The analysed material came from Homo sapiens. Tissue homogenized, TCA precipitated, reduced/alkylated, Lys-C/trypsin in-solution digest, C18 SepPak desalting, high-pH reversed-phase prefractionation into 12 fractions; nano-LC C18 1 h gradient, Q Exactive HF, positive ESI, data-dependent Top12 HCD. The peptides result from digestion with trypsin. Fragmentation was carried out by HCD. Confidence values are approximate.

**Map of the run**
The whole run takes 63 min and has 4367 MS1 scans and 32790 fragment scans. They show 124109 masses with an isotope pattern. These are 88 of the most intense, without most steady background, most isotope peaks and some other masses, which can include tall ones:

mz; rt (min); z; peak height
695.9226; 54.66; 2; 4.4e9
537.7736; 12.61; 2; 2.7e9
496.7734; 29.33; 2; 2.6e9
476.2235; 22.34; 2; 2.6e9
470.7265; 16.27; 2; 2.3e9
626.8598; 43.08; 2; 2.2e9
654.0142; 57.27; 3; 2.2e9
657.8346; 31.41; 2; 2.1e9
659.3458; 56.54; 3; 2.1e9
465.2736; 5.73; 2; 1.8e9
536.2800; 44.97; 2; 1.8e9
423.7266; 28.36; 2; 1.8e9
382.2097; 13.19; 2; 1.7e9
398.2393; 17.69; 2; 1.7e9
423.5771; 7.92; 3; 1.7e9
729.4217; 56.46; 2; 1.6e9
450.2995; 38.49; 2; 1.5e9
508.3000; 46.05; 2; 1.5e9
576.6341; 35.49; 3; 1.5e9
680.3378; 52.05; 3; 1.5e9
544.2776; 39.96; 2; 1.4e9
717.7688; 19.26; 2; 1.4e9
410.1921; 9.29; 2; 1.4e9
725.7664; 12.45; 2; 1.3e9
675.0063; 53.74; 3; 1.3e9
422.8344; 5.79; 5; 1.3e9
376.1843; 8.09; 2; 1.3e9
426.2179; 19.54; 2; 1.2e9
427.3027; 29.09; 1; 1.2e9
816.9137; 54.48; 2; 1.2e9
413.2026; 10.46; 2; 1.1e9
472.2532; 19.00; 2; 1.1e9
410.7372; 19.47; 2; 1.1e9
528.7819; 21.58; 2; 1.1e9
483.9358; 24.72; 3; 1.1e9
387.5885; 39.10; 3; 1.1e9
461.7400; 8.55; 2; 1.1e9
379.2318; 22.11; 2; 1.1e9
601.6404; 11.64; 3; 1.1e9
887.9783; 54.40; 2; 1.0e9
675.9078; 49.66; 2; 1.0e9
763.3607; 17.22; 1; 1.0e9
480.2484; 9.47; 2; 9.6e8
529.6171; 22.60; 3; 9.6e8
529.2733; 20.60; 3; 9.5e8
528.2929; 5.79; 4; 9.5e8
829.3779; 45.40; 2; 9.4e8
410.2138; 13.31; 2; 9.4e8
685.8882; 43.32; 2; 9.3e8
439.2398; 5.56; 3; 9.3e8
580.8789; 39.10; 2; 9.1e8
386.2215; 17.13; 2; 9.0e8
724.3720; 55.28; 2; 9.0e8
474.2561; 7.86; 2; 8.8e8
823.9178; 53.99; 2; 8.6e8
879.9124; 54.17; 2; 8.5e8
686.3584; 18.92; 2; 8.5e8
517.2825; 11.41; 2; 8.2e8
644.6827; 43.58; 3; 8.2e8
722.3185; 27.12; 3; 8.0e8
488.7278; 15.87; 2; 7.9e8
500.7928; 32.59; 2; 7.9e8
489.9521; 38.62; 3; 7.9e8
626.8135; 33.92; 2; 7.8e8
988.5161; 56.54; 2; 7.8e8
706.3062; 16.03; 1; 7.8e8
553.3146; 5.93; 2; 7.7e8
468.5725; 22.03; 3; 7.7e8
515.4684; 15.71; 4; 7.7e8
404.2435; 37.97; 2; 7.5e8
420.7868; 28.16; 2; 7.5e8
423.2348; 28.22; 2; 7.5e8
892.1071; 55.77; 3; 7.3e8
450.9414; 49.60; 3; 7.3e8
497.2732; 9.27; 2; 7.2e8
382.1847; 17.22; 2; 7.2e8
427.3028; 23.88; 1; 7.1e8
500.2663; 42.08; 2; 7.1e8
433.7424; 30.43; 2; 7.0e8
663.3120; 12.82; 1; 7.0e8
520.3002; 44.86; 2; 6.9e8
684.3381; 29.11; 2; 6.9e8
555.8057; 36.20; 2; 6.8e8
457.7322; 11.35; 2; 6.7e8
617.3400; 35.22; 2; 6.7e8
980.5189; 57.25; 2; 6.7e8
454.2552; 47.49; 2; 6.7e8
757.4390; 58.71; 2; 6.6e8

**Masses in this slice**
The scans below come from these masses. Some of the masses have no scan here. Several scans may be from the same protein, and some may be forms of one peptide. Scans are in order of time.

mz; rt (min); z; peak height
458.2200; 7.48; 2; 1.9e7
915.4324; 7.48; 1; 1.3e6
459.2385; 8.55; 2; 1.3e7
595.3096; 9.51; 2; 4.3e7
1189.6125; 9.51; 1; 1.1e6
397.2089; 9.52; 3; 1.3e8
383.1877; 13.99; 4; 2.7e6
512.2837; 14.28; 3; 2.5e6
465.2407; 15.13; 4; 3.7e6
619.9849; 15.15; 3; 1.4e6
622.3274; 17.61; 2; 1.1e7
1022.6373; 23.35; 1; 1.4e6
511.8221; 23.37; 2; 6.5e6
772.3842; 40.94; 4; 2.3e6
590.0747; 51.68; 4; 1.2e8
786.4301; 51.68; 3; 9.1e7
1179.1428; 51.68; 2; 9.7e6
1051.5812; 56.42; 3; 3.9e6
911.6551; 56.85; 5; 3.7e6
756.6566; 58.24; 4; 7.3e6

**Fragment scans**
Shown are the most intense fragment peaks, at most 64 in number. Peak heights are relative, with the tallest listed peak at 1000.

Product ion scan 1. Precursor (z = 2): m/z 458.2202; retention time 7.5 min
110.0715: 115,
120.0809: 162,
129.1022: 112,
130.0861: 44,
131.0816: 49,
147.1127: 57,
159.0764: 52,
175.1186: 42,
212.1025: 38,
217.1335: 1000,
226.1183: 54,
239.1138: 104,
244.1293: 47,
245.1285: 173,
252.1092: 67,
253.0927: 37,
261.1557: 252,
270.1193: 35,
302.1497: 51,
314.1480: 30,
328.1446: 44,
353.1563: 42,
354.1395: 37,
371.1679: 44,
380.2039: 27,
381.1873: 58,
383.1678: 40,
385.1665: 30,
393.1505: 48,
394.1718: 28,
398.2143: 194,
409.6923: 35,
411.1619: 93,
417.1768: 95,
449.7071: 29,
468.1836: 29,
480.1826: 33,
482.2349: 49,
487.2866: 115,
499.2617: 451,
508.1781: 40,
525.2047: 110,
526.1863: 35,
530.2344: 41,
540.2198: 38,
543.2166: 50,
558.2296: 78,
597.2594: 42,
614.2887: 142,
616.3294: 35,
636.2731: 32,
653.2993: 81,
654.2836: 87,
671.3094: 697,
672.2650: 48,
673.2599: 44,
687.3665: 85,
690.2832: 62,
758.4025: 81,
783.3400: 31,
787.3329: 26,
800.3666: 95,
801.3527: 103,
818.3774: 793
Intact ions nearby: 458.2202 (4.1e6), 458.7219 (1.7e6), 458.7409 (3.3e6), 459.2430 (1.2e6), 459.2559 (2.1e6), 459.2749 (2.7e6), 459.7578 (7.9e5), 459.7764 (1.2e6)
Best match: PFGN[Deamidated]THNK (very high, 99%)
Assignments: y1 at 147.1127 | y2 at 261.1557 | y3 at 398.2143 | y4 at 499.2617 | y5 at 614.2887 | y6 at 671.3094 | y7 at 818.3774 | y7 2+ at 409.6923 | b2 at 245.1285 | b3 at 302.1497 | b4 at 417.1768 | b6 2+ at 328.1446 | b7 2+ at 385.1665 | y1-H2O at 129.1022 | y1-NH3 at 130.0861 | y2-NH3 at 244.1293 | y3-H2O at 380.2039 | y3-NH3 at 381.1873 | y4-NH3 at 482.2349 | y5-NH3 at 597.2594 | y6-H2O at 653.2993 | y6-NH3 at 654.2836 | y7-H2O at 800.3666 | y7-NH3 at 801.3527 | a2 at 217.1335 | precursor-NH3 2+ at 449.7071 | internal-TH at 239.1138 | internal-HN at 252.1092 | internal-THN at 353.1563 | internal-N[Deamidated]TH at 354.1395 | internal-GN[Deamidated]TH at 411.1619 | internal-N[Deamidated]THN at 468.1836 | immonium H at 110.0715 | immonium F at 120.0809

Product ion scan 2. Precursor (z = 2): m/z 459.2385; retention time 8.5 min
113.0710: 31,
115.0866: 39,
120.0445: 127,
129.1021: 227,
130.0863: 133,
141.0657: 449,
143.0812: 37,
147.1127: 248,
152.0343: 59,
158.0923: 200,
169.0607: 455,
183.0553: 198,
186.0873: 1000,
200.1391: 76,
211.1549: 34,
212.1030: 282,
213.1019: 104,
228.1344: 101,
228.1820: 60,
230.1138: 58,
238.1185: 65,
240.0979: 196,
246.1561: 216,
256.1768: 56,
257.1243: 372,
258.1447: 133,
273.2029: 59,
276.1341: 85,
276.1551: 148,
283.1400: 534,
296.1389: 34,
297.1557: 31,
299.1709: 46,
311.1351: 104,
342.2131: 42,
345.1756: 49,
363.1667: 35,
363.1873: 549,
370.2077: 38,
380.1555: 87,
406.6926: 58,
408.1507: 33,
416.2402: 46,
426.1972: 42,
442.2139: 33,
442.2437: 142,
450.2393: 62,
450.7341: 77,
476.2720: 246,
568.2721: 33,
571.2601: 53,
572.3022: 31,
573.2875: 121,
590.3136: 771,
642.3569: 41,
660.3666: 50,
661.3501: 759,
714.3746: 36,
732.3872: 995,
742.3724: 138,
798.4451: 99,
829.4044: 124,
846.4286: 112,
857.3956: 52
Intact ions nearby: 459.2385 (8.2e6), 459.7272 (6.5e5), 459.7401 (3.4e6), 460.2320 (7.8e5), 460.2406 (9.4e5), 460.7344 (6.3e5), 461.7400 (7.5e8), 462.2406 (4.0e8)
Best match: ANAANLSEK (very high, 99%)
Assignments: y1 at 147.1127 | y2 at 276.1551 | y3 at 363.1873 | y4 at 476.2720 | y5 at 590.3136 | y6 at 661.3501 | y7 at 732.3872 | y8 at 846.4286 | b2 at 186.0873 | b3 at 257.1243 | y1-H2O at 129.1021 | y1-NH3 at 130.0863 | y2-H2O at 258.1447 | y3-H2O at 345.1756 | y5-H2O at 572.3022 | y5-NH3 at 573.2875 | y7-H2O at 714.3746 | y8-NH3 at 829.4044 | b2-NH3 at 169.0607 | b3-NH3 at 240.0979 | b4-NH3 at 311.1351 | a2 at 158.0923 | internal-AA-CO at 115.0866 | internal-AA at 143.0812 | internal-NL-CO at 200.1391 | internal-NL at 228.1344 | internal-ANL at 299.1709 | internal-AANL at 370.2077

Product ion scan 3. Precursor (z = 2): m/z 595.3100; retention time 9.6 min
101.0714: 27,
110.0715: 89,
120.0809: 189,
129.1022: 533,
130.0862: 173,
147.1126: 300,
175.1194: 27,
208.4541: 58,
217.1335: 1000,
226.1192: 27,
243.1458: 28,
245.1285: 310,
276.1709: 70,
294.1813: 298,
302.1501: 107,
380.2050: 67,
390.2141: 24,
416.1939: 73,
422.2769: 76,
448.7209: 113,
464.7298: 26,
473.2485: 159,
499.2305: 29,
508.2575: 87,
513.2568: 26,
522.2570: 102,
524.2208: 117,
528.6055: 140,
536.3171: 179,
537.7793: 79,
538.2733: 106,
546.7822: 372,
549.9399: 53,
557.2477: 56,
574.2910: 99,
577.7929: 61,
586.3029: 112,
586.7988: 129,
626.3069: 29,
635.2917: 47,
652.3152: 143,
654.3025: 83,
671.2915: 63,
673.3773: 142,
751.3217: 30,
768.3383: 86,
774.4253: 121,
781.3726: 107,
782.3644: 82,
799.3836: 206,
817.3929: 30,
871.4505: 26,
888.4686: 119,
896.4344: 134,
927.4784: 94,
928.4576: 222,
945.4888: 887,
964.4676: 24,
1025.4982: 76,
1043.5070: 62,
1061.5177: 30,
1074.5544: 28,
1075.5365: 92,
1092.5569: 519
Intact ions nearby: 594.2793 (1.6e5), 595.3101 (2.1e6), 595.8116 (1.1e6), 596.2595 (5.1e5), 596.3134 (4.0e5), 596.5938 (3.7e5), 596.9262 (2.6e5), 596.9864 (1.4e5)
Against scan 1, the neutral mass is about 274.18 Da heavier. The peaks in common include that scan's b2, b3 and y1. Moved by the same mass, divided by the ion's charge: that scan's b7 2+ to 522.2570 (b9 2+ here), y5 to 888.4686 (y7 here), y6 to 945.4888 (y8 here), y7 to 1092.5569 (y9 here), y7 2+ to 546.7822 (y9 2+ here).
Best match: PFGNTHNKFK (very high, 99%)
Assignments: y1 at 147.1126 | y2 at 294.1813 | y3 at 422.2769 | y4 at 536.3171 | y5 at 673.3773 | y6 at 774.4253 | y7 at 888.4686 | y8 at 945.4888 | y8 2+ at 473.2485 | y9 at 1092.5569 | y9 2+ at 546.7822 | b2 at 245.1285 | b3 at 302.1501 | b4 at 416.1939 | b6 at 654.3025 | b7 at 768.3383 | b8 at 896.4344 | b8 2+ at 448.7209 | b9 at 1043.5070 | b9 2+ at 522.2570 | y1-H2O at 129.1022 | y1-NH3 at 130.0862 | y2-H2O at 276.1709 | y8-H2O at 927.4784 | y8-NH3 at 928.4576 | y9-H2O at 1074.5544 | y9-NH3 at 1075.5365 | y9-H2O 2+ at 537.7793 | y9-NH3 2+ at 538.2733 | b5-H2O at 499.2305 | b7-NH3 at 751.3217 | b9-H2O at 1025.4982 | a2 at 217.1335 | a6 at 626.3069 | precursor-H2O 2+ at 586.3029 | precursor-NH3 2+ at 586.7988 | internal-NK at 243.1458 | internal-HNK at 380.2050 | internal-NKF at 390.2141 | immonium H at 110.0715 | immonium F at 120.0809

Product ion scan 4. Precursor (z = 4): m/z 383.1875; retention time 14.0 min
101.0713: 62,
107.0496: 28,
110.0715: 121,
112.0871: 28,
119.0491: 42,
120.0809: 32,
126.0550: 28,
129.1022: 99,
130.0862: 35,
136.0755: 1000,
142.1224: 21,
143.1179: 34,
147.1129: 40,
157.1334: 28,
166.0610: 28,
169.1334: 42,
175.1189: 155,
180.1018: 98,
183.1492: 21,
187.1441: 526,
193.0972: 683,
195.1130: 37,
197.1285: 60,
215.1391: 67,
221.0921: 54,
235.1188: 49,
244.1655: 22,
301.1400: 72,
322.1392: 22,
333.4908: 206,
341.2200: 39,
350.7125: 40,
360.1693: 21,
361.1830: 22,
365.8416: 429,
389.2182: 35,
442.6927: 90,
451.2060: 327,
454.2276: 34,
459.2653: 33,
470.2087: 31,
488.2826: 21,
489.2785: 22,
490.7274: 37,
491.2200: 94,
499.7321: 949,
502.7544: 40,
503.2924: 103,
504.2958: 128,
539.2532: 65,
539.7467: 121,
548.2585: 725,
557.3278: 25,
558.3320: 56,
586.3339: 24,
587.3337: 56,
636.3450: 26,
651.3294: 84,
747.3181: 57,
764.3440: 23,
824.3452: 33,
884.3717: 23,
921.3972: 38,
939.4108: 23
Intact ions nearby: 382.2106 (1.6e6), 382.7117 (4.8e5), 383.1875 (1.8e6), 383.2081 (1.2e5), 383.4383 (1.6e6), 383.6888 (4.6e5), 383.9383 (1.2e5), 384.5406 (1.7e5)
Best match: GYTLPPHC[Carbamidomethyl]SRGER (very high, 99%)
Assignments: y1 at 175.1189 | y3 at 361.1830 | y6 at 764.3440 | y7 2+ at 451.2060 | y7 3+ at 301.1400 | y8 2+ at 499.7321 | y8 3+ at 333.4908 | y9 2+ at 548.2585 | y9 3+ at 365.8416 | b2 at 221.0921 | b3 at 322.1392 | y6-NH3 at 747.3181 | y7-NH3 at 884.3717 | y7-NH3 2+ at 442.6927 | y8-H2O 2+ at 490.7274 | y8-NH3 2+ at 491.2200 | y9-H2O 2+ at 539.2532 | y9-NH3 2+ at 539.7467 | a2 at 193.0972 | internal-TL-CO at 187.1441 | internal-PP at 195.1130 | internal-TL-H2O at 197.1285 | internal-TL at 215.1391 | internal-PH at 235.1188 | immonium H at 110.0715 | immonium R-NH3 at 112.0871 | immonium Y at 136.0755

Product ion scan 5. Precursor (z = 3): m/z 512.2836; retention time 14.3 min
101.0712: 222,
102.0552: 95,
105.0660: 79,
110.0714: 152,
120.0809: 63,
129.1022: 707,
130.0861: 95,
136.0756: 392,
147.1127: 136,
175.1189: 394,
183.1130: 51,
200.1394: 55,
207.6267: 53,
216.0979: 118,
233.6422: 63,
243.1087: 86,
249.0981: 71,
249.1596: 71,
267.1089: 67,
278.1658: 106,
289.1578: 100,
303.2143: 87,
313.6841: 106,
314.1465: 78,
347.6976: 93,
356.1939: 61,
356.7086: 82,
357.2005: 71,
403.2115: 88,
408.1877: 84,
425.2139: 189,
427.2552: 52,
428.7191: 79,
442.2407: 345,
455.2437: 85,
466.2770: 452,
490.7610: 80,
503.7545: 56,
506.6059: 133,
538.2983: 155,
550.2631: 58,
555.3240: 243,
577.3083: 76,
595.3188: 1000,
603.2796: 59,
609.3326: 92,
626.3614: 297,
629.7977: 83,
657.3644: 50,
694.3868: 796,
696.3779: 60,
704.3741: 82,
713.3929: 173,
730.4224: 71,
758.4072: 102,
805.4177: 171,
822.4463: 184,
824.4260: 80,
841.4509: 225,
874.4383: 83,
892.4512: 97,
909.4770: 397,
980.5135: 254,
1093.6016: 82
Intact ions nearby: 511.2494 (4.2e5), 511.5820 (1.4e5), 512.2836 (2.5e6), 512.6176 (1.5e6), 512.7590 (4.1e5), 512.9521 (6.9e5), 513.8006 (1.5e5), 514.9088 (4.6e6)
Best match: KANQLASQVEYKR (very high, 99%)
Assignments: y1 at 175.1189 | y2 at 303.2143 | y3 at 466.2770 | y3 2+ at 233.6422 | y4 at 595.3188 | y5 at 694.3868 | y5 2+ at 347.6976 | y6 at 822.4463 | y7 at 909.4770 | y7 2+ at 455.2437 | y8 at 980.5135 | y8 2+ at 490.7610 | y9 at 1093.6016 | b2 at 200.1394 | b4 at 442.2407 | b5 at 555.3240 | b5 2+ at 278.1658 | b6 at 626.3614 | b6 2+ at 313.6841 | b7 at 713.3929 | b7 2+ at 357.2005 | b8 at 841.4509 | y4-H2O at 577.3083 | y4-H2O 2+ at 289.1578 | y6-NH3 at 805.4177 | y6-NH3 2+ at 403.2115 | y7-NH3 at 892.4512 | b2-NH3 at 183.1130 | b4-NH3 at 425.2139 | b5-NH3 at 538.2983 | b6-NH3 at 609.3326 | b8-NH3 at 824.4260 | precursor-NH3 3+ at 506.6059 | internal-SQ at 216.0979 | internal-NQ at 243.1087 | internal-ANQ at 314.1465 | internal-NQL at 356.1939 | immonium Q at 101.0712 | immonium E at 102.0552 | immonium Y at 136.0756

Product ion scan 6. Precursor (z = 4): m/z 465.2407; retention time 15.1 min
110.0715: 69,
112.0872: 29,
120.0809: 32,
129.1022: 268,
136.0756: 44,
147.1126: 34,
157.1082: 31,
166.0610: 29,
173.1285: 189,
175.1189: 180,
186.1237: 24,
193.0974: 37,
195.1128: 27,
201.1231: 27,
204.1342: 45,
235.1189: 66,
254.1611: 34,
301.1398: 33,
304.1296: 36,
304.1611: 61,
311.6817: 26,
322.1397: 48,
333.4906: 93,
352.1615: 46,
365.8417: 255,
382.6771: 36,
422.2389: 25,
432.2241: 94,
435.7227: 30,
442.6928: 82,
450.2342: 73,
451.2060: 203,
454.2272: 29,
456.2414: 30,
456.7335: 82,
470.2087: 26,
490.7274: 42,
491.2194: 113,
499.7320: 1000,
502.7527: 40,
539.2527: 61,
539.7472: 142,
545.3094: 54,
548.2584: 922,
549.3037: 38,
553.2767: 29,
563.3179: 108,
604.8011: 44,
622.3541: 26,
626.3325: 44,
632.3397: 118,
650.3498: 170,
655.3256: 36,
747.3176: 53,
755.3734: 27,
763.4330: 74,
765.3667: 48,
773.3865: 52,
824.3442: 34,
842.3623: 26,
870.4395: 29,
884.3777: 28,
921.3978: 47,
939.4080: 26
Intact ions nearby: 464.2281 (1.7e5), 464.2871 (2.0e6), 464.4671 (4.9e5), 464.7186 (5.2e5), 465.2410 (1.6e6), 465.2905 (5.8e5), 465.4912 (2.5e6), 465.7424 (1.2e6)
Compared with scan 4, the neutral mass is about 328.21 Da heavier. Shared peaks include that scan's y1, y7 2+, y7 3+, y8 2+, y8 3+, y9 2+ and y9 3+. Shifted by that mass: scan 4's b2 to 549.3037 (b5 here), b3 to 650.3498 (b6 here).
Best match: SIKGYTLPPHC[Carbamidomethyl]SRGER (very high, 99%)
Assignments: y1 at 175.1189 | y2 at 304.1611 | y6 2+ at 382.6771 | y7 2+ at 451.2060 | y7 3+ at 301.1398 | y8 2+ at 499.7320 | y8 3+ at 333.4906 | y9 2+ at 548.2584 | y9 3+ at 365.8417 | y10 2+ at 604.8011 | y11 2+ at 655.3256 | y13 2+ at 765.3667 | y14 3+ at 553.2767 | b2 at 201.1231 | b5 at 549.3037 | b6 at 650.3498 | b7 at 763.4330 | y1-H2O at 157.1082 | y6-NH3 at 747.3176 | y7-NH3 at 884.3777 | y7-NH3 2+ at 442.6928 | y8-H2O 2+ at 490.7274 | y8-NH3 2+ at 491.2194 | y9-H2O 2+ at 539.2527 | y9-NH3 2+ at 539.7472 | b6-H2O at 632.3397 | a2 at 173.1285 | a6 at 622.3541 | internal-KG at 186.1237 | internal-PP at 195.1128 | internal-PH at 235.1189 | internal-GYT-H2O at 304.1296 | internal-GYT at 322.1397 | internal-KGYT at 450.2342 | immonium H at 110.0715 | immonium R-NH3 at 112.0872 | immonium Y at 136.0756

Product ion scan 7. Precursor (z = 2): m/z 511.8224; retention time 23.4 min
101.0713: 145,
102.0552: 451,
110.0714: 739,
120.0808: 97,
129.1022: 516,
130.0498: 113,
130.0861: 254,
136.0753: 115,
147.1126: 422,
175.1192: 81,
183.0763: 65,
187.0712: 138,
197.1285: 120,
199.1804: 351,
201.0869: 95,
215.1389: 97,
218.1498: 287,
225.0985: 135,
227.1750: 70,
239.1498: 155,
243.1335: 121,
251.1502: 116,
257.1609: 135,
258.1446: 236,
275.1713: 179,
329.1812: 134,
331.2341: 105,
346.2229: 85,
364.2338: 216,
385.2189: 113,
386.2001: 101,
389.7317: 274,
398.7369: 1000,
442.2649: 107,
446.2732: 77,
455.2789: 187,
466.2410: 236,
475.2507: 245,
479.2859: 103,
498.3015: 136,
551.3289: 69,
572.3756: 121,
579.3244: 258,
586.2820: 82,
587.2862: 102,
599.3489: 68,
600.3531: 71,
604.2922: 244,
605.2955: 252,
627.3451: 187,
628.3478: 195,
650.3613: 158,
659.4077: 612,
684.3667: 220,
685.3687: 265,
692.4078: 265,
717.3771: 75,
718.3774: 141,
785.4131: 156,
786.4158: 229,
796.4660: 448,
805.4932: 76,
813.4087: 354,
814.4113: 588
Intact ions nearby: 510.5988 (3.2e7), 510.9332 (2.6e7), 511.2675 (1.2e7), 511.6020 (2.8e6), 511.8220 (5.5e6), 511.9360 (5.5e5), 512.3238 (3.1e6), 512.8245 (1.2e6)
Best match: LLHSLQIAK (very high, 99%)
Assignments: y1 at 147.1126 | y2 at 218.1498 | y3 at 331.2341 | y5 at 572.3756 | y6 at 659.4077 | y7 at 796.4660 | y7 2+ at 398.7369 | y8 2+ at 455.2789 | b2 at 227.1750 | b3 at 364.2338 | b6 at 692.4078 | b7 at 805.4932 | y1-H2O at 129.1022 | y1-NH3 at 130.0861 | y4-NH3 at 442.2649 | y7-H2O 2+ at 389.7317 | y8-H2O 2+ at 446.2732 | b3-H2O at 346.2229 | a2 at 199.1804 | internal-HS at 225.0985 | internal-LH at 251.1502 | internal-SLQ at 329.1812 | internal-HSLQ at 466.2410 | immonium Q at 101.0713 | immonium H at 110.0714
Likely interfering peptide: VRELEGELEAEQK (3+), giving y2 at 275.1713 | b3 at 385.2189 | y4 at 475.2507 | b4 at 498.3015 | y5 at 604.2922 | b5 at 627.3451 | b6 at 684.3667 | y6 at 717.3771 | b7 at 813.4087

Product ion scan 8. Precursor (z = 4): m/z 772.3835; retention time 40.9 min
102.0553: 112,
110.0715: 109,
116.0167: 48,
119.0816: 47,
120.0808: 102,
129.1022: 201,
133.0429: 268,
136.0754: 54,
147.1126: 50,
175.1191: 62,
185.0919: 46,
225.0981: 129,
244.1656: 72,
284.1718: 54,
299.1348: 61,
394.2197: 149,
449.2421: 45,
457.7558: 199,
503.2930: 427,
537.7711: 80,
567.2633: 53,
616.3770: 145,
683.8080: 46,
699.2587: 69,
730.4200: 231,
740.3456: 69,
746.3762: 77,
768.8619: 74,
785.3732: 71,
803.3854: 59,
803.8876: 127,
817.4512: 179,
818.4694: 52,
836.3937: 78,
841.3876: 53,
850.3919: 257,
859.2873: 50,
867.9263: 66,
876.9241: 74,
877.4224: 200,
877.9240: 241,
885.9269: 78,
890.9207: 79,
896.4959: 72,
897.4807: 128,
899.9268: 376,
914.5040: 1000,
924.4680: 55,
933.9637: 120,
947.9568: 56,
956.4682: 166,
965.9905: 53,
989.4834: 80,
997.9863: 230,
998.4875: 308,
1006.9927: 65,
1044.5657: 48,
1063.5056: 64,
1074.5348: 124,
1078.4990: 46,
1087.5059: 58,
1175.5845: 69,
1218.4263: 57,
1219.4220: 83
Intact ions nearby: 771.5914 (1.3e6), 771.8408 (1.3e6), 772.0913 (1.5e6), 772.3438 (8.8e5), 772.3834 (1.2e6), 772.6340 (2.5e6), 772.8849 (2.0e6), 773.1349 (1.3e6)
Best match: KAGHPFM[Oxidation]W[Oxidation]NQHLGYVLTC[Carbamidomethyl]PSNLGTGLR (moderate, 65%)
Assignments: y1 at 175.1191 | y5 at 503.2930 | y6 at 616.3770 | y7 at 730.4200 | y8 at 817.4512 | y9 at 914.5040 | y9 2+ at 457.7558 | y10 at 1074.5348 | y10 2+ at 537.7711 | y11 at 1175.5845 | b4 at 394.2197 | b7 at 785.3732 | b11 2+ at 683.8080 | b12 2+ at 740.3456 | b13 2+ at 768.8619 | b14 2+ at 850.3919 | b14 3+ at 567.2633 | b15 2+ at 899.9268 | b16 2+ at 956.4682 | b17 2+ at 1006.9927 | y9-H2O at 896.4959 | y9-NH3 at 897.4807 | y9-NH3 2+ at 449.2421 | b3-H2O 2+ at 120.0808 | b14-H2O 2+ at 841.3876 | b15-H2O 2+ at 890.9207 | b16-NH3 2+ at 947.9568 | b17-H2O 2+ at 997.9863 | b17-NH3 2+ at 998.4875 | b18-NH3 2+ at 1078.4990 | internal-PS at 185.0919 | internal-PSN at 299.1348 | immonium H at 110.0715 | immonium C(cam) at 133.0429 | immonium Y at 136.0754

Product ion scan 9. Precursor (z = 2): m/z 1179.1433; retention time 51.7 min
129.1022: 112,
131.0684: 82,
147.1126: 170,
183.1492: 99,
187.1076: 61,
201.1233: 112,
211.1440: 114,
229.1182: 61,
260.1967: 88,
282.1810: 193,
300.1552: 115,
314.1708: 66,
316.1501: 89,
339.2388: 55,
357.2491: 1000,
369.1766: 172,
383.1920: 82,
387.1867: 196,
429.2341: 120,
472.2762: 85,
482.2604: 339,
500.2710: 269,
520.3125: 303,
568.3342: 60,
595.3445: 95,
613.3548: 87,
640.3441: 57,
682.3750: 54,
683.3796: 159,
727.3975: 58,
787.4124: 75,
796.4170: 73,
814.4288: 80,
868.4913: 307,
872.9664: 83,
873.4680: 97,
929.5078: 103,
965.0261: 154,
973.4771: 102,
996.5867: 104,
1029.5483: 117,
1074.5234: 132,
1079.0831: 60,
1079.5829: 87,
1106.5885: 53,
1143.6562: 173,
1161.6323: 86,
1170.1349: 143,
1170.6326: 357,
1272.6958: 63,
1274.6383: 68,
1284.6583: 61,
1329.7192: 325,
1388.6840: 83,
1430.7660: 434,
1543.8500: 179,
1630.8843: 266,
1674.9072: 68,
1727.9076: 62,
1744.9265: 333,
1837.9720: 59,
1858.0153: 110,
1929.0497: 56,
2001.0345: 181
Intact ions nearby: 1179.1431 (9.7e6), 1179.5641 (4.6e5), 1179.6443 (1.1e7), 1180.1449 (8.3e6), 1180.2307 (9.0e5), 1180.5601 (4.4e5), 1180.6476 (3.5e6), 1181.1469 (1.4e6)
Best match: LSVEALNSLTGEFKGKYYPLK (very high, 99%)
Assignments: y1 at 147.1126 | y2 at 260.1967 | y3 at 357.2491 | y4 at 520.3125 | y5 at 683.3796 | y7 at 868.4913 | y8 at 996.5867 | y9 at 1143.6562 | y10 at 1272.6958 | y11 at 1329.7192 | y12 at 1430.7660 | y13 at 1543.8500 | y14 at 1630.8843 | y15 at 1744.9265 | y15 2+ at 872.9664 | y16 at 1858.0153 | y16 2+ at 929.5078 | y17 at 1929.0497 | y17 2+ at 965.0261 | y18 2+ at 1029.5483 | y19 2+ at 1079.0831 | b2 at 201.1233 | b4 at 429.2341 | b5 at 500.2710 | b6 at 613.3548 | b7 at 727.3975 | b8 at 814.4288 | b16 at 1674.9072 | b17 at 1837.9720 | b18 at 2001.0345 | y1-H2O at 129.1022 | y3-H2O at 339.2388 | y15-NH3 at 1727.9076 | b3-H2O at 282.1810 | b5-H2O at 482.2604 | b6-H2O at 595.3445 | b8-H2O at 796.4170 | a5 at 472.2762 | precursor-H2O 2+ at 1170.1349 | precursor-NH3 2+ at 1170.6326 | internal-PL-CO at 183.1492 | internal-SV at 187.1076 | internal-PL at 211.1440 | internal-VE at 229.1182 | internal-VEA at 300.1552 | internal-EAL at 314.1708 | internal-SVE at 316.1501 | internal-SVEA at 387.1867 | y15 2+ M+1 at 873.4680 | y19 2+ M+1 at 1079.5829

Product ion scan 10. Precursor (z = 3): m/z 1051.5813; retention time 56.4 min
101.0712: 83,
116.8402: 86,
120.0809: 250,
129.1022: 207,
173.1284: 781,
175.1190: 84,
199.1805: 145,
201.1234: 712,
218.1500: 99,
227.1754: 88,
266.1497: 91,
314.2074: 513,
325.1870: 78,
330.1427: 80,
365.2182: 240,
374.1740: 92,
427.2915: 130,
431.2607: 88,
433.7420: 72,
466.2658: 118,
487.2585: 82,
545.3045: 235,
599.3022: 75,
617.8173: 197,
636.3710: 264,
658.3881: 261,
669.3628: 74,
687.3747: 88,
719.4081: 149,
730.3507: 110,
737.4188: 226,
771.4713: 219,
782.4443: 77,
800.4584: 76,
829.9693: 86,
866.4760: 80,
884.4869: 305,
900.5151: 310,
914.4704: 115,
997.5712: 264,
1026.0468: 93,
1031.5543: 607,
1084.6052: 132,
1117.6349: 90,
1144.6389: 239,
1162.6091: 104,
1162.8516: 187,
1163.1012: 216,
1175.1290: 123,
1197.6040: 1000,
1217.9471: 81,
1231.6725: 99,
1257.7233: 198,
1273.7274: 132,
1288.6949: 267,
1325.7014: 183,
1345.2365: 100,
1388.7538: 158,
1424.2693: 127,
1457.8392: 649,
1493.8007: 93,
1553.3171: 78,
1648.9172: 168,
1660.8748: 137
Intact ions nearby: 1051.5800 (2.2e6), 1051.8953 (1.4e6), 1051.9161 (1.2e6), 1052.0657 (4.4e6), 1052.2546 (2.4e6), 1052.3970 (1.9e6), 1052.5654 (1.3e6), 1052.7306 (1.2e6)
Best match: unidentified

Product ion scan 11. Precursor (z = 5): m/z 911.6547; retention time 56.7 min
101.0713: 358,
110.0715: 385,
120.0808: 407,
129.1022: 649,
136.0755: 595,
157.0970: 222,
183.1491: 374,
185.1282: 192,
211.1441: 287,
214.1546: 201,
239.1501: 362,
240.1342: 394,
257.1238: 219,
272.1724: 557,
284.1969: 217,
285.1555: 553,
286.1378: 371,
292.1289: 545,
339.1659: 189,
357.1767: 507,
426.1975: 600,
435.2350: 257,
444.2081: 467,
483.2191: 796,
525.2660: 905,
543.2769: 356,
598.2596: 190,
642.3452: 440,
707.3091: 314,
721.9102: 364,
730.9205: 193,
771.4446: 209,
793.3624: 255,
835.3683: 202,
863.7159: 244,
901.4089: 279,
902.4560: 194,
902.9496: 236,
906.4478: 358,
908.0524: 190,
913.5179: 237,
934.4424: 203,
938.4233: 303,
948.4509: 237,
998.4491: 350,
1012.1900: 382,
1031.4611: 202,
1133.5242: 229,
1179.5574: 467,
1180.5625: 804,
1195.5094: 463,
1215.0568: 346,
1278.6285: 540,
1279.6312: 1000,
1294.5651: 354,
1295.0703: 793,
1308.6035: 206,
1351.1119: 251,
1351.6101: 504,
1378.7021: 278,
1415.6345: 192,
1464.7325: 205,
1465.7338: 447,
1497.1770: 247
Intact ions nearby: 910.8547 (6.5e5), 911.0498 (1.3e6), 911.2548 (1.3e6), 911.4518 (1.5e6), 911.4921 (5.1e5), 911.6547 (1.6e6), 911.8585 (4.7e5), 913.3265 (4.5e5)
Best match: no peptide assigned

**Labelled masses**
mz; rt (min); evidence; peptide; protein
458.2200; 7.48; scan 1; PFGN[Deamidated]THNK; CKM
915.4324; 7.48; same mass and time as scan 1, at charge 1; PFGN[Deamidated]THNK; CKM
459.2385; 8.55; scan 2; ANAANLSEK; NRAP
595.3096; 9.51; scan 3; PFGNTHNKFK; CKM
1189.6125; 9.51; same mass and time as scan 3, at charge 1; PFGNTHNKFK; CKM
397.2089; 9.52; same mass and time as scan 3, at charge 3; PFGNTHNKFK; CKM
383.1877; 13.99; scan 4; GYTLPPHC[Carbamidomethyl]SRGER; CKM
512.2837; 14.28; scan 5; KANQLASQVEYKR; NRAP
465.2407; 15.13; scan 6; SIKGYTLPPHC[Carbamidomethyl]SRGER; CKM
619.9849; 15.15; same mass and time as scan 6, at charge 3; SIKGYTLPPHC[Carbamidomethyl]SRGER; CKM
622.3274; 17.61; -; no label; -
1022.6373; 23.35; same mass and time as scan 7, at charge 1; LLHSLQIAK; NRAP
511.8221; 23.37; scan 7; LLHSLQIAK; NRAP
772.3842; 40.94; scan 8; KAGHPFM[Oxidation]W[Oxidation]NQHLGYVLTC[Carbamidomethyl]PSNLGTGLR (uncertain); CKM, if the peptide is right
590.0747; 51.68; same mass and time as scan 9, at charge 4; LSVEALNSLTGEFKGKYYPLK; CKM
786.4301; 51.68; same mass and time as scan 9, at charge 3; LSVEALNSLTGEFKGKYYPLK; CKM
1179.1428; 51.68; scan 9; LSVEALNSLTGEFKGKYYPLK; CKM
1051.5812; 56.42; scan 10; no label; -
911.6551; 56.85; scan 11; no label; -
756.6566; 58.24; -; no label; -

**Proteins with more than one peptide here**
- Scans 1, 3, 4, 6 and 9: 5 peptides of Creatine kinase M-type (CKM, P06732). These scans cover residues 2-11, 136-151 and 157-177 of its 381 residues. Scan 8 may belong here too.
- Scans 2, 5 and 7: 3 peptides of Nebulin-related-anchoring protein (NRAP, Q86VF7). These scans cover residues 183-195, 602-610 and 776-784 of its 1730 residues.